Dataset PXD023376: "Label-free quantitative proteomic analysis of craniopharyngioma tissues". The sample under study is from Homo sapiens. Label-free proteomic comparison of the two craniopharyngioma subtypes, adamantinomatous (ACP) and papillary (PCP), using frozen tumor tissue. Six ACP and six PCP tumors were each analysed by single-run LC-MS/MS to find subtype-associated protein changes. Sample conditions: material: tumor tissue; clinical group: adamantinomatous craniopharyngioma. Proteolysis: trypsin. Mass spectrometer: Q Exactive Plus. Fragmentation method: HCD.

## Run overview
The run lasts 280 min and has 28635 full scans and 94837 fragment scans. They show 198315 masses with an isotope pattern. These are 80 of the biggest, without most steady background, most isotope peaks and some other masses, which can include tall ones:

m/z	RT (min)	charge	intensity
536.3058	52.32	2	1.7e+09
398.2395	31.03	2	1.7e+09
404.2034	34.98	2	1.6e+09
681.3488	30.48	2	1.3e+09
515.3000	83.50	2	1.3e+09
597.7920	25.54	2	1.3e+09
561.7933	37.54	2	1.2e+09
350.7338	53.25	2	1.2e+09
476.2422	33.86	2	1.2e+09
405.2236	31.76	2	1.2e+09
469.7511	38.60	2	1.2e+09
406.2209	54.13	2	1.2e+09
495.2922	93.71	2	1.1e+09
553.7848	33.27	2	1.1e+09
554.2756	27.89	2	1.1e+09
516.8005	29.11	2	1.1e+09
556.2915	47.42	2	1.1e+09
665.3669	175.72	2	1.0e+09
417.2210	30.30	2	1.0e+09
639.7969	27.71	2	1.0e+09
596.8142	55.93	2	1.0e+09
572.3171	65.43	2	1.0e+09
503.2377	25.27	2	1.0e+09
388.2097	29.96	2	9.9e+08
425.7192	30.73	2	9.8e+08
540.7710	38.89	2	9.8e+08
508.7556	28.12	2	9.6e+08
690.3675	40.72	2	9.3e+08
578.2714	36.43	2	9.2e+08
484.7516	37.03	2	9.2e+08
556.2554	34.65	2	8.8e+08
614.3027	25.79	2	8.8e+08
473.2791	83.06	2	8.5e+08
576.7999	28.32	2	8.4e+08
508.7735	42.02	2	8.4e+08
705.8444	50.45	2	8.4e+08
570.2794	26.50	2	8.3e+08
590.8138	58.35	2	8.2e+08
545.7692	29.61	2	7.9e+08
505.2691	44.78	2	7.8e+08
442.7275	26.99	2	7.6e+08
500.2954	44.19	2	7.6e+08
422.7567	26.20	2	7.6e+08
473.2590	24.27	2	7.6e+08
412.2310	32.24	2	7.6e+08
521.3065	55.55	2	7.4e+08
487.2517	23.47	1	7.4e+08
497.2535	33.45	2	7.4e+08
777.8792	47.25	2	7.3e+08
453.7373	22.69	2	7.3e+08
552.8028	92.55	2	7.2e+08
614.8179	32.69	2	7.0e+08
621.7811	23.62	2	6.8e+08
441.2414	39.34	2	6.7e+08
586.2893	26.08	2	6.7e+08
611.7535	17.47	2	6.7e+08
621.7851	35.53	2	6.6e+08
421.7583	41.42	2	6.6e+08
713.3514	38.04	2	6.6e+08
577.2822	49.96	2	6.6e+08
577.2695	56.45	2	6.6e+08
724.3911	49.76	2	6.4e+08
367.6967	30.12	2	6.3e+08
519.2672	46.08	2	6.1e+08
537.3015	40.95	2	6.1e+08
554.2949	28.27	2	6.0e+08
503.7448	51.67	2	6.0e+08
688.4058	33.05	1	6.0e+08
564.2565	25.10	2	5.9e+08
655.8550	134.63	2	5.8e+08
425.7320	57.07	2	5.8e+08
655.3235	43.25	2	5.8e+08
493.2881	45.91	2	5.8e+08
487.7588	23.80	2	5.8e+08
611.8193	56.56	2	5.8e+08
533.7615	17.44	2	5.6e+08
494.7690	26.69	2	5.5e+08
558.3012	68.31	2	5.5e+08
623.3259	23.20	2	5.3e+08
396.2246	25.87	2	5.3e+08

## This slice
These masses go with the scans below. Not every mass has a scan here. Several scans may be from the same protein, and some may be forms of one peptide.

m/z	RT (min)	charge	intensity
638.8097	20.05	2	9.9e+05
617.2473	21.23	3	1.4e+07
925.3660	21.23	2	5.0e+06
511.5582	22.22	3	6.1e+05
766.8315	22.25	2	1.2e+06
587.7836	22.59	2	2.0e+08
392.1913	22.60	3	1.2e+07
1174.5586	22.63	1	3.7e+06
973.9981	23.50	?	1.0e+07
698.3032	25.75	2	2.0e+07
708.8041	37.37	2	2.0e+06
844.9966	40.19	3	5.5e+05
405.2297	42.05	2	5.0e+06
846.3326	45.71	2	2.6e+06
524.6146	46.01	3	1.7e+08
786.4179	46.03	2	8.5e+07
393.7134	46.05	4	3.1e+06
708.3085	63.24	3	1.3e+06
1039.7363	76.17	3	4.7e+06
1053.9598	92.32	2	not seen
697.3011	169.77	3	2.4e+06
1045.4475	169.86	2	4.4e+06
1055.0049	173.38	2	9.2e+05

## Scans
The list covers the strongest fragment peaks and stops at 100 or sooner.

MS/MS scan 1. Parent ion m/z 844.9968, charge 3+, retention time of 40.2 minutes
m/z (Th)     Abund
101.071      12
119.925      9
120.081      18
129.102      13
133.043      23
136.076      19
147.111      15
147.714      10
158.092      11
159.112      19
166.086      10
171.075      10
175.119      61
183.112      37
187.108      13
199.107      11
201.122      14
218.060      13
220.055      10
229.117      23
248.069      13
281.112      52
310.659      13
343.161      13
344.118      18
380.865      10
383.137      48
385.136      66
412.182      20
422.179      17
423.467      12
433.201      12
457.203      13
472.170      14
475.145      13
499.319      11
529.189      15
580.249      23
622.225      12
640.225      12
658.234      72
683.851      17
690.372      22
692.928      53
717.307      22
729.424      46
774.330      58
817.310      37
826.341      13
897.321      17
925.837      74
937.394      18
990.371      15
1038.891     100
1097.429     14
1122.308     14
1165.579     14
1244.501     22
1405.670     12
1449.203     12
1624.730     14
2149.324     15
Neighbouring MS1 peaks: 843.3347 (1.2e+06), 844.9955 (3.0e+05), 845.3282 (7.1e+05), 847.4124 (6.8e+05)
Match: LDGGNPEGC[Carbamidomethyl]TQC[Carbamidomethyl]FC[Carbamidomethyl]YGHSASC[Carbamidomethyl]R
Assignment confidence: 99%
Could also be: none
Explained peaks: y17²⁺ at 1038.891; y15²⁺ at 925.837; y1 at 175.119; y7 at 774.330; y13²⁺ at 817.310; y5 at 580.249; b2 at 229.117; C(cam) immonium at 133.043; y6 at 717.307; y10 at 1244.501; Y immonium at 136.076; int DGGN at 344.118; y8 at 937.394; F immonium at 120.081; y3 at 422.179; y14²⁺ at 897.321; y16²⁺ at 990.371; y9 at 1097.429; a2 at 201.122; int GC[Carbamidomethyl] at 218.060; b4 at 343.161; int SC[Carbamidomethyl] at 248.069; b5 at 457.203; Q immonium at 101.071; y1-NH3 at 158.092

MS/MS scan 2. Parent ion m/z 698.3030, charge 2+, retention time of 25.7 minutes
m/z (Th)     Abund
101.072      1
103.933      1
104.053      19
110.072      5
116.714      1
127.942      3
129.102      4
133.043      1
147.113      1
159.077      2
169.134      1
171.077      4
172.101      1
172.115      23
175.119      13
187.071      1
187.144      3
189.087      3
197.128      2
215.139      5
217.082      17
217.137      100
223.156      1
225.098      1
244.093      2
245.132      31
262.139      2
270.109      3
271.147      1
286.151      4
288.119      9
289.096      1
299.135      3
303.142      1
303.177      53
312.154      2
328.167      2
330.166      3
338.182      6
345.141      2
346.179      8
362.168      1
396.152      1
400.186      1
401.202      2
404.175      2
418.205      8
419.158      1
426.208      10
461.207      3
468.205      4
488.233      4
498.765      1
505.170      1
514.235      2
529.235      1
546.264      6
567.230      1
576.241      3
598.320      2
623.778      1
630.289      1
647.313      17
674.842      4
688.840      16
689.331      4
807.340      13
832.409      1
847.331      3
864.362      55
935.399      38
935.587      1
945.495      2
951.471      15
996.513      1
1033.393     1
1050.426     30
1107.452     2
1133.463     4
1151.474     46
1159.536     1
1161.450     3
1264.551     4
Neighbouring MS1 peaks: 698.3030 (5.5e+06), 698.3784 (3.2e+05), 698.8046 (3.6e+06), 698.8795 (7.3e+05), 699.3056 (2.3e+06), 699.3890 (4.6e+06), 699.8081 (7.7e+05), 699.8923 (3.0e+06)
Match: MLTDAGC[Carbamidomethyl]TQDQR
Assignment confidence: 99%
Could also be: none
Explained peaks: a2 at 217.137; y7 at 864.362; y2 at 303.177; y10 at 1151.474; y8 at 935.399; b2 at 245.132; y9 at 1050.426; M immonium at 104.053; y5 at 647.313; int TD at 217.082; y1 at 175.119; y6 at 807.340; int TDA at 288.119; y3 at 418.205; b3 at 346.179; y4 at 546.264; int LT at 215.139; y11 at 1264.551; y10-H2O at 1133.463; y2-NH3 at 286.151; y8²⁺ at 468.205; int LT-CO at 187.144; int LTD at 330.166; int TDA-H2O at 270.109; y10²⁺ at 576.241; b4 at 461.207; int TD-CO at 189.087; y7-NH3 at 847.331; int LTDA at 401.202; int LTD-H2O at 312.154; int TQD at 345.141; b3-H2O at 328.167; y6²⁺ at 404.175; int LT-H2O at 197.128; b5-H2O at 514.235; int QD at 244.093; int DA-CO at 159.077; int DA at 187.071; C(cam) immonium at 133.043; int C[Carbamidomethyl]TQD at 505.170; y9-NH3 at 1033.393; y11-H2O²⁺ at 623.778; Q immonium at 101.072; int AGC[Carbamidomethyl] at 289.096; y4-NH3 at 529.235; y10-H2O²⁺ at 567.230; y5-NH3 at 630.289

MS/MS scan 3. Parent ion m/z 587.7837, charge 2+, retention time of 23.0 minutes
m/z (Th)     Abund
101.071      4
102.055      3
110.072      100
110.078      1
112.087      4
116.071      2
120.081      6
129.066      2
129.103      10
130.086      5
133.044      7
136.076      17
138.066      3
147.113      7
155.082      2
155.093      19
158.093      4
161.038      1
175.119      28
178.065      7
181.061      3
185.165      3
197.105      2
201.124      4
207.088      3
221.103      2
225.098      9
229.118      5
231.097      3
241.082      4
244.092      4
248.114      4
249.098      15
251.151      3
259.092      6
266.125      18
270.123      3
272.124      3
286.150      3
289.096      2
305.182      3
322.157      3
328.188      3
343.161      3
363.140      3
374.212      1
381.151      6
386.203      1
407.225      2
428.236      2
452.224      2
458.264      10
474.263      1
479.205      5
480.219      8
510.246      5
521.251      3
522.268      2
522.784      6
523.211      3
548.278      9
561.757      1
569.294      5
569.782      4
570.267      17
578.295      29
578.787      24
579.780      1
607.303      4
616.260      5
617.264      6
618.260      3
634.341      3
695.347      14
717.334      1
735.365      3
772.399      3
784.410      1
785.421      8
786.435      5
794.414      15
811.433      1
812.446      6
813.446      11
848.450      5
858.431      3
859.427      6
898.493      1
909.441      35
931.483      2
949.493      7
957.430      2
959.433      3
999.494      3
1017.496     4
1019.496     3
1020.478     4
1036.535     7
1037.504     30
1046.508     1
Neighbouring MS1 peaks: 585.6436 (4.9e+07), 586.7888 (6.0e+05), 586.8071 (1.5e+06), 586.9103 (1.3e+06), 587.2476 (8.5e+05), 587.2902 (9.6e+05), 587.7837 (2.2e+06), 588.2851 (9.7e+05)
Match: HQDVFSSAQR
Assignment confidence: 99%
Could also be: none
Explained peaks: H immonium at 110.072; y8 at 909.441; y9 at 1037.504; y1 at 175.119; b2 at 266.125; b2-NH3 at 249.098; y7 at 794.414; y6 at 695.347; y5 at 548.278; b4 at 480.219; b3 at 381.151; F immonium at 120.081; y9-H2O²⁺ at 510.246; Q immonium at 101.071; y9-NH3 at 1020.478; int QD at 244.092; y1-NH3 at 158.093; R-NH3 immonium at 112.087; b2-H2O at 248.114; b3-H2O at 363.140; y9-H2O at 1019.496; int QDV at 343.161; y2-NH3 at 286.150; a4 at 452.224; y3 at 374.212

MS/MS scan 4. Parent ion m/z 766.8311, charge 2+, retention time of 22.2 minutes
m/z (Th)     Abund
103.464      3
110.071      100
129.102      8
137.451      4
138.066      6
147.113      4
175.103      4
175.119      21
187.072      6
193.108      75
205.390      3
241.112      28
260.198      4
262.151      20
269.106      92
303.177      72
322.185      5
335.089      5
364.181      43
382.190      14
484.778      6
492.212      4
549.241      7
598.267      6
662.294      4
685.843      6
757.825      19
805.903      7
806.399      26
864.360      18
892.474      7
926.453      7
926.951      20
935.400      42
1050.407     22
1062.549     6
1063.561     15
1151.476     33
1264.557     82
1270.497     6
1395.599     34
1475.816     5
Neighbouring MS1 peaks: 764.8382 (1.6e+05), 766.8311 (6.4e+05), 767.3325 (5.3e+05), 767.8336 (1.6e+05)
Compared with scan 2, this peptide measures about 137.06 Da heavier. The peaks in common include that scan's y1, y2, y7, y8, y10 and y11. Shifted by that mass: scan 2's b2 to 382.190 (b3 here), b4 to 598.267 (b5 here).
Match: HMLTDAGC[Carbamidomethyl]TQDQR
Assignment confidence: 99%
Could also be: none
Explained peaks: H immonium at 110.071; b2 at 269.106; y11 at 1264.557; y2 at 303.177; b3-H2O at 364.181; y8 at 935.400; y12 at 1395.599; y10 at 1151.476; a2 at 241.112; y1 at 175.119; prec-H2O²⁺ at 757.825; y7 at 864.360; b3 at 382.190; b5 at 598.267; int DA at 187.072

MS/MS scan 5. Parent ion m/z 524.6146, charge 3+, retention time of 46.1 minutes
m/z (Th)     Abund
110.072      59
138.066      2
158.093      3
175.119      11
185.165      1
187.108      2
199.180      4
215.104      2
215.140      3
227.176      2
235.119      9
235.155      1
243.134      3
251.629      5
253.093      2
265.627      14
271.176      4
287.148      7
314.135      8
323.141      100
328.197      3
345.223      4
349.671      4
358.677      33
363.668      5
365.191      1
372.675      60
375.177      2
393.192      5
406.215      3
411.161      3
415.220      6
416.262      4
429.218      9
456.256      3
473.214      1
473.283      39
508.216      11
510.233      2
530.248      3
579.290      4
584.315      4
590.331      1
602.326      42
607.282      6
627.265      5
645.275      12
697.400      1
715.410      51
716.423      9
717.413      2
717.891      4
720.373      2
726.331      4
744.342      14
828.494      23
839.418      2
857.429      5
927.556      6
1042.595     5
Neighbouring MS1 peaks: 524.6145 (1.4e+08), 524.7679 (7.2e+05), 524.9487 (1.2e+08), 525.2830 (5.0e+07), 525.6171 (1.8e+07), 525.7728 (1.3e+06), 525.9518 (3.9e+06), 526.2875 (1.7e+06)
Match: HPSAHDVILEGAGLR
Assignment confidence: 99%
Could also be: none
Explained peaks: b6²⁺ at 323.141; b7²⁺ at 372.675; H immonium at 110.072; y7 at 715.410; y6 at 602.326; y5 at 473.283; y8 at 828.494; b7 at 744.342; b5²⁺ at 265.627; b6 at 645.275; int PSAHD at 508.216; y1 at 175.119; b8²⁺ at 429.218; b2 at 235.119; b6-H2O²⁺ at 314.135; int PSAHDV at 607.282; y9 at 927.556; b4 at 393.192; b8 at 857.429; b6-H2O at 627.265; b7-H2O²⁺ at 363.668; y10 at 1042.595; y6-H2O at 584.315; y3 at 345.223; b7-H2O at 726.331; y2-NH3 at 271.176; y14²⁺ at 717.891; y4 at 416.262; int IL-CO at 199.180; y5-NH3 at 456.256; y1-NH3 at 158.093; b5 at 530.248; int LE at 243.134; y3-NH3 at 328.197; int SAHD at 411.161; int LE-CO at 215.140; int DV-CO at 187.108; int IL at 227.176; b8-H2O at 839.418; int HD at 253.093; int DV at 215.104; b4-H2O at 375.177; y7-H2O at 697.400; y11²⁺ at 590.331; a4 at 365.191

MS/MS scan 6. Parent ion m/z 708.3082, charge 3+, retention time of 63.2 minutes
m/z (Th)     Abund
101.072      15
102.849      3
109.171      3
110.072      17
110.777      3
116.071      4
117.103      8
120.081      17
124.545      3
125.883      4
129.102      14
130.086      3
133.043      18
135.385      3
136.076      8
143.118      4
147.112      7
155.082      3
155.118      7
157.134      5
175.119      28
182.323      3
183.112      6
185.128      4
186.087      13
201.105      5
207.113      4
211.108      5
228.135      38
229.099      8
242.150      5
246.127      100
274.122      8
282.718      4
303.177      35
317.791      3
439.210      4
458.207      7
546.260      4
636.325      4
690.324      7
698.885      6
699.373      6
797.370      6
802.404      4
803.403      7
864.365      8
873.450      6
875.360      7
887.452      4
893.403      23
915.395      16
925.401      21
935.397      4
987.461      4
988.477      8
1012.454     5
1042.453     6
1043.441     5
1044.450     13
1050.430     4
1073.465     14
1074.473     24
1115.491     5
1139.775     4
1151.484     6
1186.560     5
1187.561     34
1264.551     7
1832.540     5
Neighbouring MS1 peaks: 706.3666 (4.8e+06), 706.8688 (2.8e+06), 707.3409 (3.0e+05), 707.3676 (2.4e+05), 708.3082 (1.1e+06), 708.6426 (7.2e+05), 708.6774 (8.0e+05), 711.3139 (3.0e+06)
Compared with scan 4, this peptide measures about 590.26 Da heavier. Recurring here: that scan's y1, y2, y7, y8, y10 and y11.
Match: C[Carbamidomethyl]LPGFHM[Oxidation]LTDAGC[Carbamidomethyl]TQDQR
Assignment confidence: 98%
Could also be: none
Explained peaks: a2 at 246.127; y2 at 303.177; y1 at 175.119; y16-CH4SO²⁺ at 893.403; y16²⁺ at 925.401; a1 at 133.043; F immonium at 120.081; H immonium at 110.072; Q immonium at 101.072; b2 at 274.122; y7 at 864.365; y11 at 1264.551; y10 at 1151.484; y9 at 1050.430; y4 at 546.260; y8 at 935.397; int PGFH at 439.210

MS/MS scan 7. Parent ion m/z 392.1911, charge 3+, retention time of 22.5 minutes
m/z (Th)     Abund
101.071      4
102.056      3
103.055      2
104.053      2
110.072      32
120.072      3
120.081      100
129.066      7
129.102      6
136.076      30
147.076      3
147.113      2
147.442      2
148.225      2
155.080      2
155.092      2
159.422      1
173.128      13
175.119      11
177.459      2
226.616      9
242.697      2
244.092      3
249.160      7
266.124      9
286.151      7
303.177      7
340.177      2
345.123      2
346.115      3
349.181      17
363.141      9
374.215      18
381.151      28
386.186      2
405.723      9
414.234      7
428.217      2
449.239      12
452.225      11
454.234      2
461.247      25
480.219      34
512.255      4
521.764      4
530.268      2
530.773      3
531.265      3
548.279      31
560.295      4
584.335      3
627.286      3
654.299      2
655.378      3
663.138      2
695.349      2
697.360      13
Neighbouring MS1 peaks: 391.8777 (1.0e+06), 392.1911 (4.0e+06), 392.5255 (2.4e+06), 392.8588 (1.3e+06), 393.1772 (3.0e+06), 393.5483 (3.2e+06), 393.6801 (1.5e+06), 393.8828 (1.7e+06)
The same neutral mass as scan 3, at another charge. Recurring here: that scan's b2, b3, b4, y1, y3, y5 and y6.
Match: HQDVFSSAQR
Assignment confidence: 99%
Could also be: none
Explained peaks: F immonium at 120.081; b4 at 480.219; H immonium at 110.072; y5 at 548.279; b3 at 381.151; y4 at 461.247; y3 at 374.215; y1 at 175.119; a4 at 452.225; b3-H2O at 363.141; b2 at 266.124; y2 at 303.177; y2-NH3 at 286.151; Q immonium at 101.071; b5 at 627.286; int QD at 244.092; y5-H2O at 530.268; prec-H2O³⁺ at 386.186; y6 at 695.349

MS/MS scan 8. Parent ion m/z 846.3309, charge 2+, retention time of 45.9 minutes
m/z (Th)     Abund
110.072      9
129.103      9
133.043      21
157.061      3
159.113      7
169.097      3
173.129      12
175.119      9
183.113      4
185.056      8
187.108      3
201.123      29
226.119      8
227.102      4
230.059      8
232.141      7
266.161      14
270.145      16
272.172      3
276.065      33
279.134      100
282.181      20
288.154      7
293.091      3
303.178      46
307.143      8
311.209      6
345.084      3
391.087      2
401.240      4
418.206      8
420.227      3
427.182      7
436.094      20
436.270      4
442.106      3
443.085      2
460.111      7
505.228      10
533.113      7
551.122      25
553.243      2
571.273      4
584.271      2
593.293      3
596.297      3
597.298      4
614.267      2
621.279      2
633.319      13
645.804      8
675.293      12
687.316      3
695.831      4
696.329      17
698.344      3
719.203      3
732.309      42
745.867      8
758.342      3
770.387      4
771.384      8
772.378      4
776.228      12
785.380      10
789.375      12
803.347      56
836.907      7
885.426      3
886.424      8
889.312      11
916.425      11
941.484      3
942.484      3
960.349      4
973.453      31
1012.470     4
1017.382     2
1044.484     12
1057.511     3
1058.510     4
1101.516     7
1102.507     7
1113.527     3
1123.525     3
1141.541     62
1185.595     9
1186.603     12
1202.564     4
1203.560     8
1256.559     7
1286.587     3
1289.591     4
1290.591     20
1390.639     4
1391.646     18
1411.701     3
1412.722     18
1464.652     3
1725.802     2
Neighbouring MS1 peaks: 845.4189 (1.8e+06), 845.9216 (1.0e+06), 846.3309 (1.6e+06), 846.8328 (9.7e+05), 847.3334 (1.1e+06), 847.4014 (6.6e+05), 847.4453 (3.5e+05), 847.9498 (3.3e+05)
Match: C[Carbamidomethyl]DC[Carbamidomethyl]DPAGIAGPC[Carbamidomethyl]DAGR
Assignment confidence: 99%
Could also be: none
Explained peaks: y12 at 1141.541; y8 at 803.347; y3 at 303.178; y7 at 732.309; b2 at 276.065; y10 at 973.453; b4 at 551.122; a1 at 133.043; b3 at 436.094; y6 at 675.293; b7 at 776.228; y11 at 1044.484; y9 at 916.425; b8 at 889.312; y1 at 175.119; int PAG at 226.119; y4 at 418.206; y13 at 1256.559; b4-H2O at 533.113; y2 at 232.141; b9 at 960.349; y12²⁺ at 571.273; int PA at 169.097; b6 at 719.203; y12-H2O at 1123.525; b10 at 1017.382

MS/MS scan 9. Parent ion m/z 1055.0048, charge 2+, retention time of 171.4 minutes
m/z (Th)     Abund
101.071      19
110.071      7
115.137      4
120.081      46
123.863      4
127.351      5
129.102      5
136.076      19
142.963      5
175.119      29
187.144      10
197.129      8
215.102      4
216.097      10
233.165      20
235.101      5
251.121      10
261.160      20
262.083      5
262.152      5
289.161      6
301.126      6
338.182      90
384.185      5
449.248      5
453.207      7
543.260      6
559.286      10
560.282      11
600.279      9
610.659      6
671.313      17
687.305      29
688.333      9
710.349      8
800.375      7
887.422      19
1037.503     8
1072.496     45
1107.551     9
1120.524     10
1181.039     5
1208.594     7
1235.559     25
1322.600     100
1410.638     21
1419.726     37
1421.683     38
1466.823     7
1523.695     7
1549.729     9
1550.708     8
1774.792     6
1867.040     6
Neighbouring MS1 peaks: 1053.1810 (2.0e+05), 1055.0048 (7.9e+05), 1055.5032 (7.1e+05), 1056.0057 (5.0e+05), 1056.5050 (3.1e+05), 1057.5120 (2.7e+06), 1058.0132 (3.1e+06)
Match: FLGNQQVSYGQSLSFDYR
Assignment confidence: 99%
Could also be: none
Explained peaks: y11 at 1322.600; y2 at 338.182; F immonium at 120.081; y9 at 1072.496; y12 at 1421.683; y5 at 687.305; y1 at 175.119; y10 at 1235.559; b2 at 261.160; a2 at 233.165; Q immonium at 101.071; y7 at 887.422; Y immonium at 136.076; b6-NH3 at 671.313; b5 at 560.282; int QS at 216.097; b6 at 688.333; y4 at 600.279; y13 at 1549.729; b9 at 1037.503; y3 at 453.207; y15-NH3 at 1774.792; b5-NH3 at 543.260

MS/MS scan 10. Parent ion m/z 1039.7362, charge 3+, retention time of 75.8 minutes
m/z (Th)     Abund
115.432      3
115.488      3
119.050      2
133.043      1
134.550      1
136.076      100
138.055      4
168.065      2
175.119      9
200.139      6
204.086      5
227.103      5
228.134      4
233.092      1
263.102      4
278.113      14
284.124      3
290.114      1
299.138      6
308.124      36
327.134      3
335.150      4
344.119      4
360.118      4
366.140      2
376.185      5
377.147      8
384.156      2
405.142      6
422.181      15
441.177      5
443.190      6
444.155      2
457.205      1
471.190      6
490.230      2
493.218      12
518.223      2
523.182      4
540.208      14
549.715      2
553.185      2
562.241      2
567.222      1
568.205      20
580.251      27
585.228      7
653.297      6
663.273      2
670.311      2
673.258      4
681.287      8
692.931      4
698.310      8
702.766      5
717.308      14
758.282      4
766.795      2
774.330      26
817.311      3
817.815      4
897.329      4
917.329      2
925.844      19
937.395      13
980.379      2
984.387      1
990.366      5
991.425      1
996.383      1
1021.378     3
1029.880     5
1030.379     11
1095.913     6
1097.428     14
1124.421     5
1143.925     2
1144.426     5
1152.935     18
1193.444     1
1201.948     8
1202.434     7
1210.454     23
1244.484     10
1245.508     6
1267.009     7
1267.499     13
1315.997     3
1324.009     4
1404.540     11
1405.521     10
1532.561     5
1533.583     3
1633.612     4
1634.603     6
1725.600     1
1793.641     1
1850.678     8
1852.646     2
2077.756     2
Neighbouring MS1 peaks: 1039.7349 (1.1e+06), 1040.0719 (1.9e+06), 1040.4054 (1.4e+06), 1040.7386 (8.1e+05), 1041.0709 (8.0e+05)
Compared with scan 1, the neutral mass is about 584.22 Da heavier. The peaks in common include that scan's y7, y8, y9, y10, y13²⁺, y14²⁺, y15²⁺ and y16²⁺.
Match: SGYYNLDGGNPEGC[Carbamidomethyl]TQC[Carbamidomethyl]FC[Carbamidomethyl]YGHSASC[Carbamidomethyl]R
Assignment confidence: 99%
Could also be: none
Explained peaks: Y immonium at 136.076; b3 at 308.124; y5 at 580.251; y7 at 774.330; y21²⁺ at 1210.454; b5-NH3 at 568.205; y15²⁺ at 925.844; y20²⁺ at 1152.935; y3 at 422.181; int YN at 278.113; y9 at 1097.428; y9-H2O²⁺ at 540.208; y6 at 717.308; y8 at 937.395; y4 at 493.218; y11 at 1404.540; y17-NH3²⁺ at 1030.379; y10 at 1244.484; y1 at 175.119; b6-NH3 at 681.287; b6 at 698.310; y15 at 1850.678; y21-NH3²⁺ at 1201.948; b5 at 585.228; a4 at 443.190; y18²⁺ at 1095.913; b4 at 471.190; y13 M+1 at 1634.603; int YY-CO at 299.138; int NL-CO at 200.139; y19²⁺ at 1124.421; y12 at 1532.561; int YYN at 441.177; y20-NH3²⁺ at 1144.426; y11²⁺ at 702.766; int PE at 227.103; y17-H2O²⁺ at 1029.880; y16²⁺ at 990.366; int NL at 228.134; y23²⁺ at 1324.009; y13²⁺ M+1 at 817.815; y14²⁺ at 897.329; y2 at 335.150; int PEGC[Carbamidomethyl]TQ at 673.258; y13 at 1633.612; int DGGN at 344.119; y12-NH3²⁺ at 758.282; int PEG at 284.124; y13²⁺ at 817.311; int YY at 327.134; int PEGC[Carbamidomethyl] at 444.155; y12²⁺ at 766.795; y20-H2O²⁺ at 1143.925; y15-NH3²⁺ at 917.329; int GYY at 384.156; y5-H2O at 562.241; y14 at 1793.641; C(cam) immonium at 133.043; b5-H2O at 567.222; b3-H2O at 290.114

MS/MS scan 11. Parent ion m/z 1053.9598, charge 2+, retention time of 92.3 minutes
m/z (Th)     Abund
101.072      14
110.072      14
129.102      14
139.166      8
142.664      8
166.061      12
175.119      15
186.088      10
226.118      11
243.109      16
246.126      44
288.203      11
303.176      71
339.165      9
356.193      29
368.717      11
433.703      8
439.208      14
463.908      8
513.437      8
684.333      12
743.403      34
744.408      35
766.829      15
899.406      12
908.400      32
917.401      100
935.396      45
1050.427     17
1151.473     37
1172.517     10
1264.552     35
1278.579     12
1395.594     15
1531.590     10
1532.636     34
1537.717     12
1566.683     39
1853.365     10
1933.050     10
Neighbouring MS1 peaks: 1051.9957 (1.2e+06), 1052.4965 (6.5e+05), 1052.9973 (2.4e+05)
Against scan 6, the neutral mass is about 16.00 Da lighter. Recurring here: that scan's y1, y2, y8, y9, y10 and y11. Shifted by that mass, divided by the ion's charge: scan 6's y16²⁺ to 917.401.
Match: C[Carbamidomethyl]LPGFHMLTDAGC[Carbamidomethyl]TQDQR
Assignment confidence: 99%
Could also be: none
Explained peaks: y16²⁺ at 917.401; y2 at 303.176; y8 at 935.396; a2 at 246.126; y10 at 1151.473; y11 at 1264.552; y16-H2O²⁺ at 908.400; y9 at 1050.427; y13²⁺ at 766.829; y12 at 1395.594; y1 at 175.119; int PGFH at 439.208; Q immonium at 101.072; H immonium at 110.072; b10 at 1172.517

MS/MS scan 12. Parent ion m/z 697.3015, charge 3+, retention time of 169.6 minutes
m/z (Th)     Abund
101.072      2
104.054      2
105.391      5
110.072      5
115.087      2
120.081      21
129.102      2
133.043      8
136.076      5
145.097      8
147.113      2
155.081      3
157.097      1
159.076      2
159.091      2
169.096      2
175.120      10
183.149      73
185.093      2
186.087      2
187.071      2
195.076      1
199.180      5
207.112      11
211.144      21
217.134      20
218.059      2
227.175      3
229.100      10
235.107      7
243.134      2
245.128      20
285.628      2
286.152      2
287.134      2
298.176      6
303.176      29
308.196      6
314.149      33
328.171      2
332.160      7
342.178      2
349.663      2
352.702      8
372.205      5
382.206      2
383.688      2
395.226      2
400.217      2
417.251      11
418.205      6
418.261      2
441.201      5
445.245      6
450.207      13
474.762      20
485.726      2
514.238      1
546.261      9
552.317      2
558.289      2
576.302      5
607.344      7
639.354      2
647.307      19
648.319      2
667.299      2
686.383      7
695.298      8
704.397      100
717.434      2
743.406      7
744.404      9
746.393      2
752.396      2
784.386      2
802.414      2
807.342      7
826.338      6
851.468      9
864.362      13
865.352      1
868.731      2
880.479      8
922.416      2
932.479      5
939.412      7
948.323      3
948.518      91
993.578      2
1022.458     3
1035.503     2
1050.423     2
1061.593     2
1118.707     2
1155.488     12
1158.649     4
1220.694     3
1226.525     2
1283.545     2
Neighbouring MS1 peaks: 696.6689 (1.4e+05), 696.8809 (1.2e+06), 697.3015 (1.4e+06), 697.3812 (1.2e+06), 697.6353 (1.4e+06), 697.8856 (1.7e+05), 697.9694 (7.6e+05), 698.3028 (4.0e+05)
Against scan 11, the neutral mass is about 17.02 Da lighter. The peaks in common include that scan's y1, y2 and y9. Moved by the same mass: scan 11's b10 to 1155.488.
Match: C[Pyro-carbamidomethyl]LPGFHMLTDAGC[Carbamidomethyl]TQDQR
Assignment confidence: 65%
Could also be: something else [35%]
Explained peaks: y2 at 303.176; F immonium at 120.081; y5 at 647.307; y7 at 864.362; b10 at 1155.488; y1 at 175.120; a2 at 229.100; y4 at 546.261; C(cam) immonium at 133.043; b6 at 695.298; y6 at 807.342; b8 at 939.412; y3 at 418.205; b7 at 826.338; H immonium at 110.072; b9-H2O at 1022.458; Q immonium at 101.072; M immonium at 104.054; b11 at 1226.525; b12 at 1283.545; a6 at 667.299; y2-NH3 at 286.152; y9 at 1050.423

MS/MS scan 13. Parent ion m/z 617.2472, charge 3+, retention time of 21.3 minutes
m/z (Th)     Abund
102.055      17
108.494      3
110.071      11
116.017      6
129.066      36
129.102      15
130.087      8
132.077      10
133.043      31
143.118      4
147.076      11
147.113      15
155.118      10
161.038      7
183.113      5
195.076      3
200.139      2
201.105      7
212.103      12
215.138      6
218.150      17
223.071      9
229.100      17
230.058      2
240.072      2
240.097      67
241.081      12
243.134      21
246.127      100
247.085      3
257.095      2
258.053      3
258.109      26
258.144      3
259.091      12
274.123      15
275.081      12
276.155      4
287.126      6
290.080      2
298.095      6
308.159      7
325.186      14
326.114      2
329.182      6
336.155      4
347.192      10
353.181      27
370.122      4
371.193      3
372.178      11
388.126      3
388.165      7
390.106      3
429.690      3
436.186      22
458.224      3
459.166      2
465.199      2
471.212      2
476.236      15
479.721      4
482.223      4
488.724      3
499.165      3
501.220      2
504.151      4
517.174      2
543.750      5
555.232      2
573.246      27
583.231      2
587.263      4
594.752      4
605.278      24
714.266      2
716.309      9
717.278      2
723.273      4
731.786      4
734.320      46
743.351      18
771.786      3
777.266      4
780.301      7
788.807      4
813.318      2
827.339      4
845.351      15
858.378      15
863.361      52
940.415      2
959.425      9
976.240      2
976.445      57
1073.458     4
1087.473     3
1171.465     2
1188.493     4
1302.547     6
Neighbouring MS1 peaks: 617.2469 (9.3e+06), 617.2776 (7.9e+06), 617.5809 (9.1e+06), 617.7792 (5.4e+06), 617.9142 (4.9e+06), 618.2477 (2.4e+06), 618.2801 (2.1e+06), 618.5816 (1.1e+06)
Match: C[Carbamidomethyl]LNC[Carbamidomethyl]NDNTDGIHC[Carbamidomethyl]EK
Assignment confidence: 99%
Could also be: none
Explained peaks: a2 at 246.127; a1 at 133.043; y4 at 573.246; y3 at 436.186; y6 at 743.351; E immonium at 102.055; y1 at 147.113; b2 at 274.123; y14²⁺ at 845.351; y1-H2O at 129.102; y7 at 858.378; y6²⁺ at 372.178; H immonium at 110.071; y8 at 959.425; y1-NH3 at 130.087; b3 at 388.165; y13-NH3²⁺ at 780.301; y4²⁺ at 287.126; y11 at 1302.547; y10 at 1188.493; b6 at 777.266; y9 at 1073.458; y13²⁺ at 788.807; y12-NH3²⁺ at 723.273; y12²⁺ at 731.786; y2 at 276.155; y10²⁺ at 594.752; int NC[Carbamidomethyl]ND at 504.151; int C[Carbamidomethyl]ND at 390.106; y7²⁺ at 429.690; y2-H2O at 258.144; y4-H2O at 555.232; y10-NH3 at 1171.465; y8-H2O²⁺ at 471.212
Probably mixed in: EQLEEEEEAK, 2+, precursor 617.28. Ions: y2 at 218.150; b2 at 258.109; y3 at 347.192; b3 at 371.193; y4 at 476.236; y5 at 605.278; y6 at 734.320; y7 at 863.361; y8 at 976.445

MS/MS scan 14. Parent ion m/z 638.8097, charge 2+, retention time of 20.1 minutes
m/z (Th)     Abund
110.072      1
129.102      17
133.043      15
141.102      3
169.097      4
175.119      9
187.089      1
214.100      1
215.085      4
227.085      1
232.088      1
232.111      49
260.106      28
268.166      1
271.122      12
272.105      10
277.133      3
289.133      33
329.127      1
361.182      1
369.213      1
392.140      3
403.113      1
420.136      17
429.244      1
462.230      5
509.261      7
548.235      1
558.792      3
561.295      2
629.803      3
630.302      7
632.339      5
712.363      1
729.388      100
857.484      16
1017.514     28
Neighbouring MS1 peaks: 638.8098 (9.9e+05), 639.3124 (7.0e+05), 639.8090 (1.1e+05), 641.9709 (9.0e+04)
Match: C[Carbamidomethyl]VC[Carbamidomethyl]KPAVTGER
Assignment confidence: 99%
Could also be: none
Explained peaks: y7 at 729.388; a2 at 232.111; int C[Carbamidomethyl]K at 289.133; y9 at 1017.514; b2 at 260.106; b3 at 420.136; y8 at 857.484; a1 at 133.043; y1 at 175.119; y9²⁺ at 509.261; prec-NH3²⁺ at 630.302; y6 at 632.339; y4 at 462.230; int PA at 169.097; prec-H2O²⁺ at 629.803; int PA-CO at 141.102; a3 at 392.140; y10²⁺ at 558.792; y5 at 561.295; b4 at 548.235; int PAV at 268.166; y3 at 361.182; int PAVT at 369.213; y7-NH3 at 712.363; y8²⁺ at 429.244

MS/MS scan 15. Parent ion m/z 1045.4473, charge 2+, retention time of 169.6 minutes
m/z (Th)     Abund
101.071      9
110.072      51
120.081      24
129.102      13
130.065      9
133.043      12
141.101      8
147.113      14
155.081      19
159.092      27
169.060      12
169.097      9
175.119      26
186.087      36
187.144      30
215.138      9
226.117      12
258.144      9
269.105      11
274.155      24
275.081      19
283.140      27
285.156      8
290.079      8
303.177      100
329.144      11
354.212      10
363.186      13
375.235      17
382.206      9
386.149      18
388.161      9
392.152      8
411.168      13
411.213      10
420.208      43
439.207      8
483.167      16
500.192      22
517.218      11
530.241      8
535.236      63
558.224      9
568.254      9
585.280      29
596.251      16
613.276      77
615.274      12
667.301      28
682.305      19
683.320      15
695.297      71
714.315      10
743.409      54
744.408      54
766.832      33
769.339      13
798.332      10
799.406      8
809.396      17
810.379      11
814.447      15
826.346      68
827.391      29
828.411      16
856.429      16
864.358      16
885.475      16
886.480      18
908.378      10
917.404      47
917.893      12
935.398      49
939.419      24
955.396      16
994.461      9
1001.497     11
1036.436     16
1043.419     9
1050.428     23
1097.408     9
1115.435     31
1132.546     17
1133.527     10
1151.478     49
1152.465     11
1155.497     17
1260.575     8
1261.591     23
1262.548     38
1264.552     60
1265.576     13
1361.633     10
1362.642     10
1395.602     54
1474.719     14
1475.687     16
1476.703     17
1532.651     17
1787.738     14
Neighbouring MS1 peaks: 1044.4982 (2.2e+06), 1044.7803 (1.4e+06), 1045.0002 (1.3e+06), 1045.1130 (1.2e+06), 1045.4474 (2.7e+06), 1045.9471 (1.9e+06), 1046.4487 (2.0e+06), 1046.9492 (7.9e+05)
Relative to scan 11, this peptide measures about 17.03 Da lighter. Recurring here: that scan's y2, y8, y9, y10, y11, y12, y13²⁺ and y16²⁺. Shifted by that mass: scan 11's b10 to 1155.497.
Match: C[Pyro-carbamidomethyl]LPGFHMLTDAGC[Carbamidomethyl]TQDQR
Assignment confidence: 75%
Could also be: something else [25%]
Explained peaks: y2 at 303.177; b6 at 695.297; b7 at 826.346; y11 at 1264.552; y12 at 1395.602; H immonium at 110.072; y8 at 935.398; y10 at 1151.478; y16²⁺ at 917.404; y13²⁺ at 766.832; a6 at 667.301; y1 at 175.119; F immonium at 120.081; b8 at 939.419; y9 at 1050.428; b10 at 1155.497; y13 at 1532.651; prec-H2O²⁺ at 1036.436; y7 at 864.358; b16 at 1787.738; b4 at 411.168; C(cam) immonium at 133.043; Q immonium at 101.071; int PGFH at 439.207

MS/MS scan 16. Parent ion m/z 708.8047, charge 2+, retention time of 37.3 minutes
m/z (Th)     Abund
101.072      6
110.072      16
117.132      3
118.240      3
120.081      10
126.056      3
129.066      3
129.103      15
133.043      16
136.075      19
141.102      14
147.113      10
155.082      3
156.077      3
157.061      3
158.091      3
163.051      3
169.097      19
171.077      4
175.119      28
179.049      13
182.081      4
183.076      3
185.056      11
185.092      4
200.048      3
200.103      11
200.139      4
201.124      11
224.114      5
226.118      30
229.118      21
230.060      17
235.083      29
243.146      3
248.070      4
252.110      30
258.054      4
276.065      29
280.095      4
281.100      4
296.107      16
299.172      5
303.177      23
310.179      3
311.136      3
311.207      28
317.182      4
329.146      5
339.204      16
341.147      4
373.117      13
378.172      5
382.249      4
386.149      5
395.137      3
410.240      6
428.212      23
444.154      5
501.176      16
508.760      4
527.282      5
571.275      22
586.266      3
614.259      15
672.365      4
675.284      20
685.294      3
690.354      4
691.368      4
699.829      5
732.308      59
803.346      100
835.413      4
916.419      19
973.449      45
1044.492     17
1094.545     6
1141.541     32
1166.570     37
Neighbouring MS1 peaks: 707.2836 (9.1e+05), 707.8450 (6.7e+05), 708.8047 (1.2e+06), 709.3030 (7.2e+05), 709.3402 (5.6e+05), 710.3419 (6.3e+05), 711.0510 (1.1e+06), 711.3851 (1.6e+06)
Compared with scan 8, the neutral mass is about 275.05 Da lighter. Shared peaks include scan 8's y3, y6, y7, y8, y10, y11, y12 and y12²⁺. Shifted by that mass: scan 8's b6 to 444.154 (b4 here), b7 to 501.176 (b5 here), b8 to 614.259 (b6 here), b9 to 685.294 (b7 here).
Match: C[Carbamidomethyl]DPAGIAGPC[Carbamidomethyl]DAGR
Assignment confidence: 99%
Could also be: none
Explained peaks: y8 at 803.346; y7 at 732.308; y10 at 973.449; y12 at 1141.541; int PAG at 226.118; b2 at 276.065; y1 at 175.119; y3 at 303.177; y12²⁺ at 571.275; y6 at 675.284; int PA at 169.097; y11 at 1044.492; a1 at 133.043; b5 at 501.176; int PAGI at 339.204; b6 at 614.259; int PA-CO at 141.102; b3 at 373.117; int AG-CO at 101.072; int PAGIA at 410.240; int GIAG at 299.172; int AGPC[Carbamidomethyl] at 386.149; b4 at 444.154; int DPAG at 341.147; b2-H2O at 258.054; a2 at 248.070; b7 at 685.294; int AG at 129.066; y1-NH3 at 158.091; a6 at 586.266; int GP at 155.082

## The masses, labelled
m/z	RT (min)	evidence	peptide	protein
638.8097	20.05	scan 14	C[Carbamidomethyl]VC[Carbamidomethyl]KPAVTGER	LAMC2
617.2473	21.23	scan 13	C[Carbamidomethyl]LNC[Carbamidomethyl]NDNTDGIHC[Carbamidomethyl]EK	LAMC2
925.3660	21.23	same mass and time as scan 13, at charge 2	C[Carbamidomethyl]LNC[Carbamidomethyl]NDNTDGIHC[Carbamidomethyl]EK	LAMC2
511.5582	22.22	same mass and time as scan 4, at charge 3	HMLTDAGC[Carbamidomethyl]TQDQR	LAMC2
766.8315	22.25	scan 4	HMLTDAGC[Carbamidomethyl]TQDQR	LAMC2
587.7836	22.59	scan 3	HQDVFSSAQR	LAMC2
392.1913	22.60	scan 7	HQDVFSSAQR	LAMC2
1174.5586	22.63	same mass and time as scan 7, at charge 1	HQDVFSSAQR	LAMC2
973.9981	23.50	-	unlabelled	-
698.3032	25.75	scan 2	MLTDAGC[Carbamidomethyl]TQDQR	LAMC2
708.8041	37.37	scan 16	C[Carbamidomethyl]DPAGIAGPC[Carbamidomethyl]DAGR	LAMC2
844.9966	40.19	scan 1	LDGGNPEGC[Carbamidomethyl]TQC[Carbamidomethyl]FC[Carbamidomethyl]YGHSASC[Carbamidomethyl]R	LAMC2
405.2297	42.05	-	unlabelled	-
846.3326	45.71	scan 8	C[Carbamidomethyl]DC[Carbamidomethyl]DPAGIAGPC[Carbamidomethyl]DAGR	LAMC2
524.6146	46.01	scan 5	HPSAHDVILEGAGLR	LAMC2
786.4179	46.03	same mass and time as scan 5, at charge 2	HPSAHDVILEGAGLR	LAMC2
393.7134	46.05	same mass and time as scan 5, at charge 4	HPSAHDVILEGAGLR	LAMC2
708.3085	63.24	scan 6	C[Carbamidomethyl]LPGFHM[Oxidation]LTDAGC[Carbamidomethyl]TQDQR	LAMC2
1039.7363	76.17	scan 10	SGYYNLDGGNPEGC[Carbamidomethyl]TQC[Carbamidomethyl]FC[Carbamidomethyl]YGHSASC[Carbamidomethyl]R	LAMC2
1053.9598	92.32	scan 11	C[Carbamidomethyl]LPGFHMLTDAGC[Carbamidomethyl]TQDQR	LAMC2
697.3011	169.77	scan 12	C[Pyro-carbamidomethyl]LPGFHMLTDAGC[Carbamidomethyl]TQDQR (uncertain)	LAMC2, if the peptide is right
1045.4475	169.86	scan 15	C[Pyro-carbamidomethyl]LPGFHMLTDAGC[Carbamidomethyl]TQDQR (uncertain)	LAMC2, if the peptide is right
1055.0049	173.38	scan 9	FLGNQQVSYGQSLSFDYR	LAMC2

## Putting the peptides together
- Scans 1, 2, 3, 4, 5, 6, 7, 8, 9, 10, 11, 13, 14 and 16: 12 peptides of Laminin subunit gamma-2 (LAMC2, Q13753). These scans cover residues 53-67, 116-133, 139-165, 171-197, 236-245, 257-274 and 281-295 of its 1193 residues. Scans 12 and 15 may belong here too.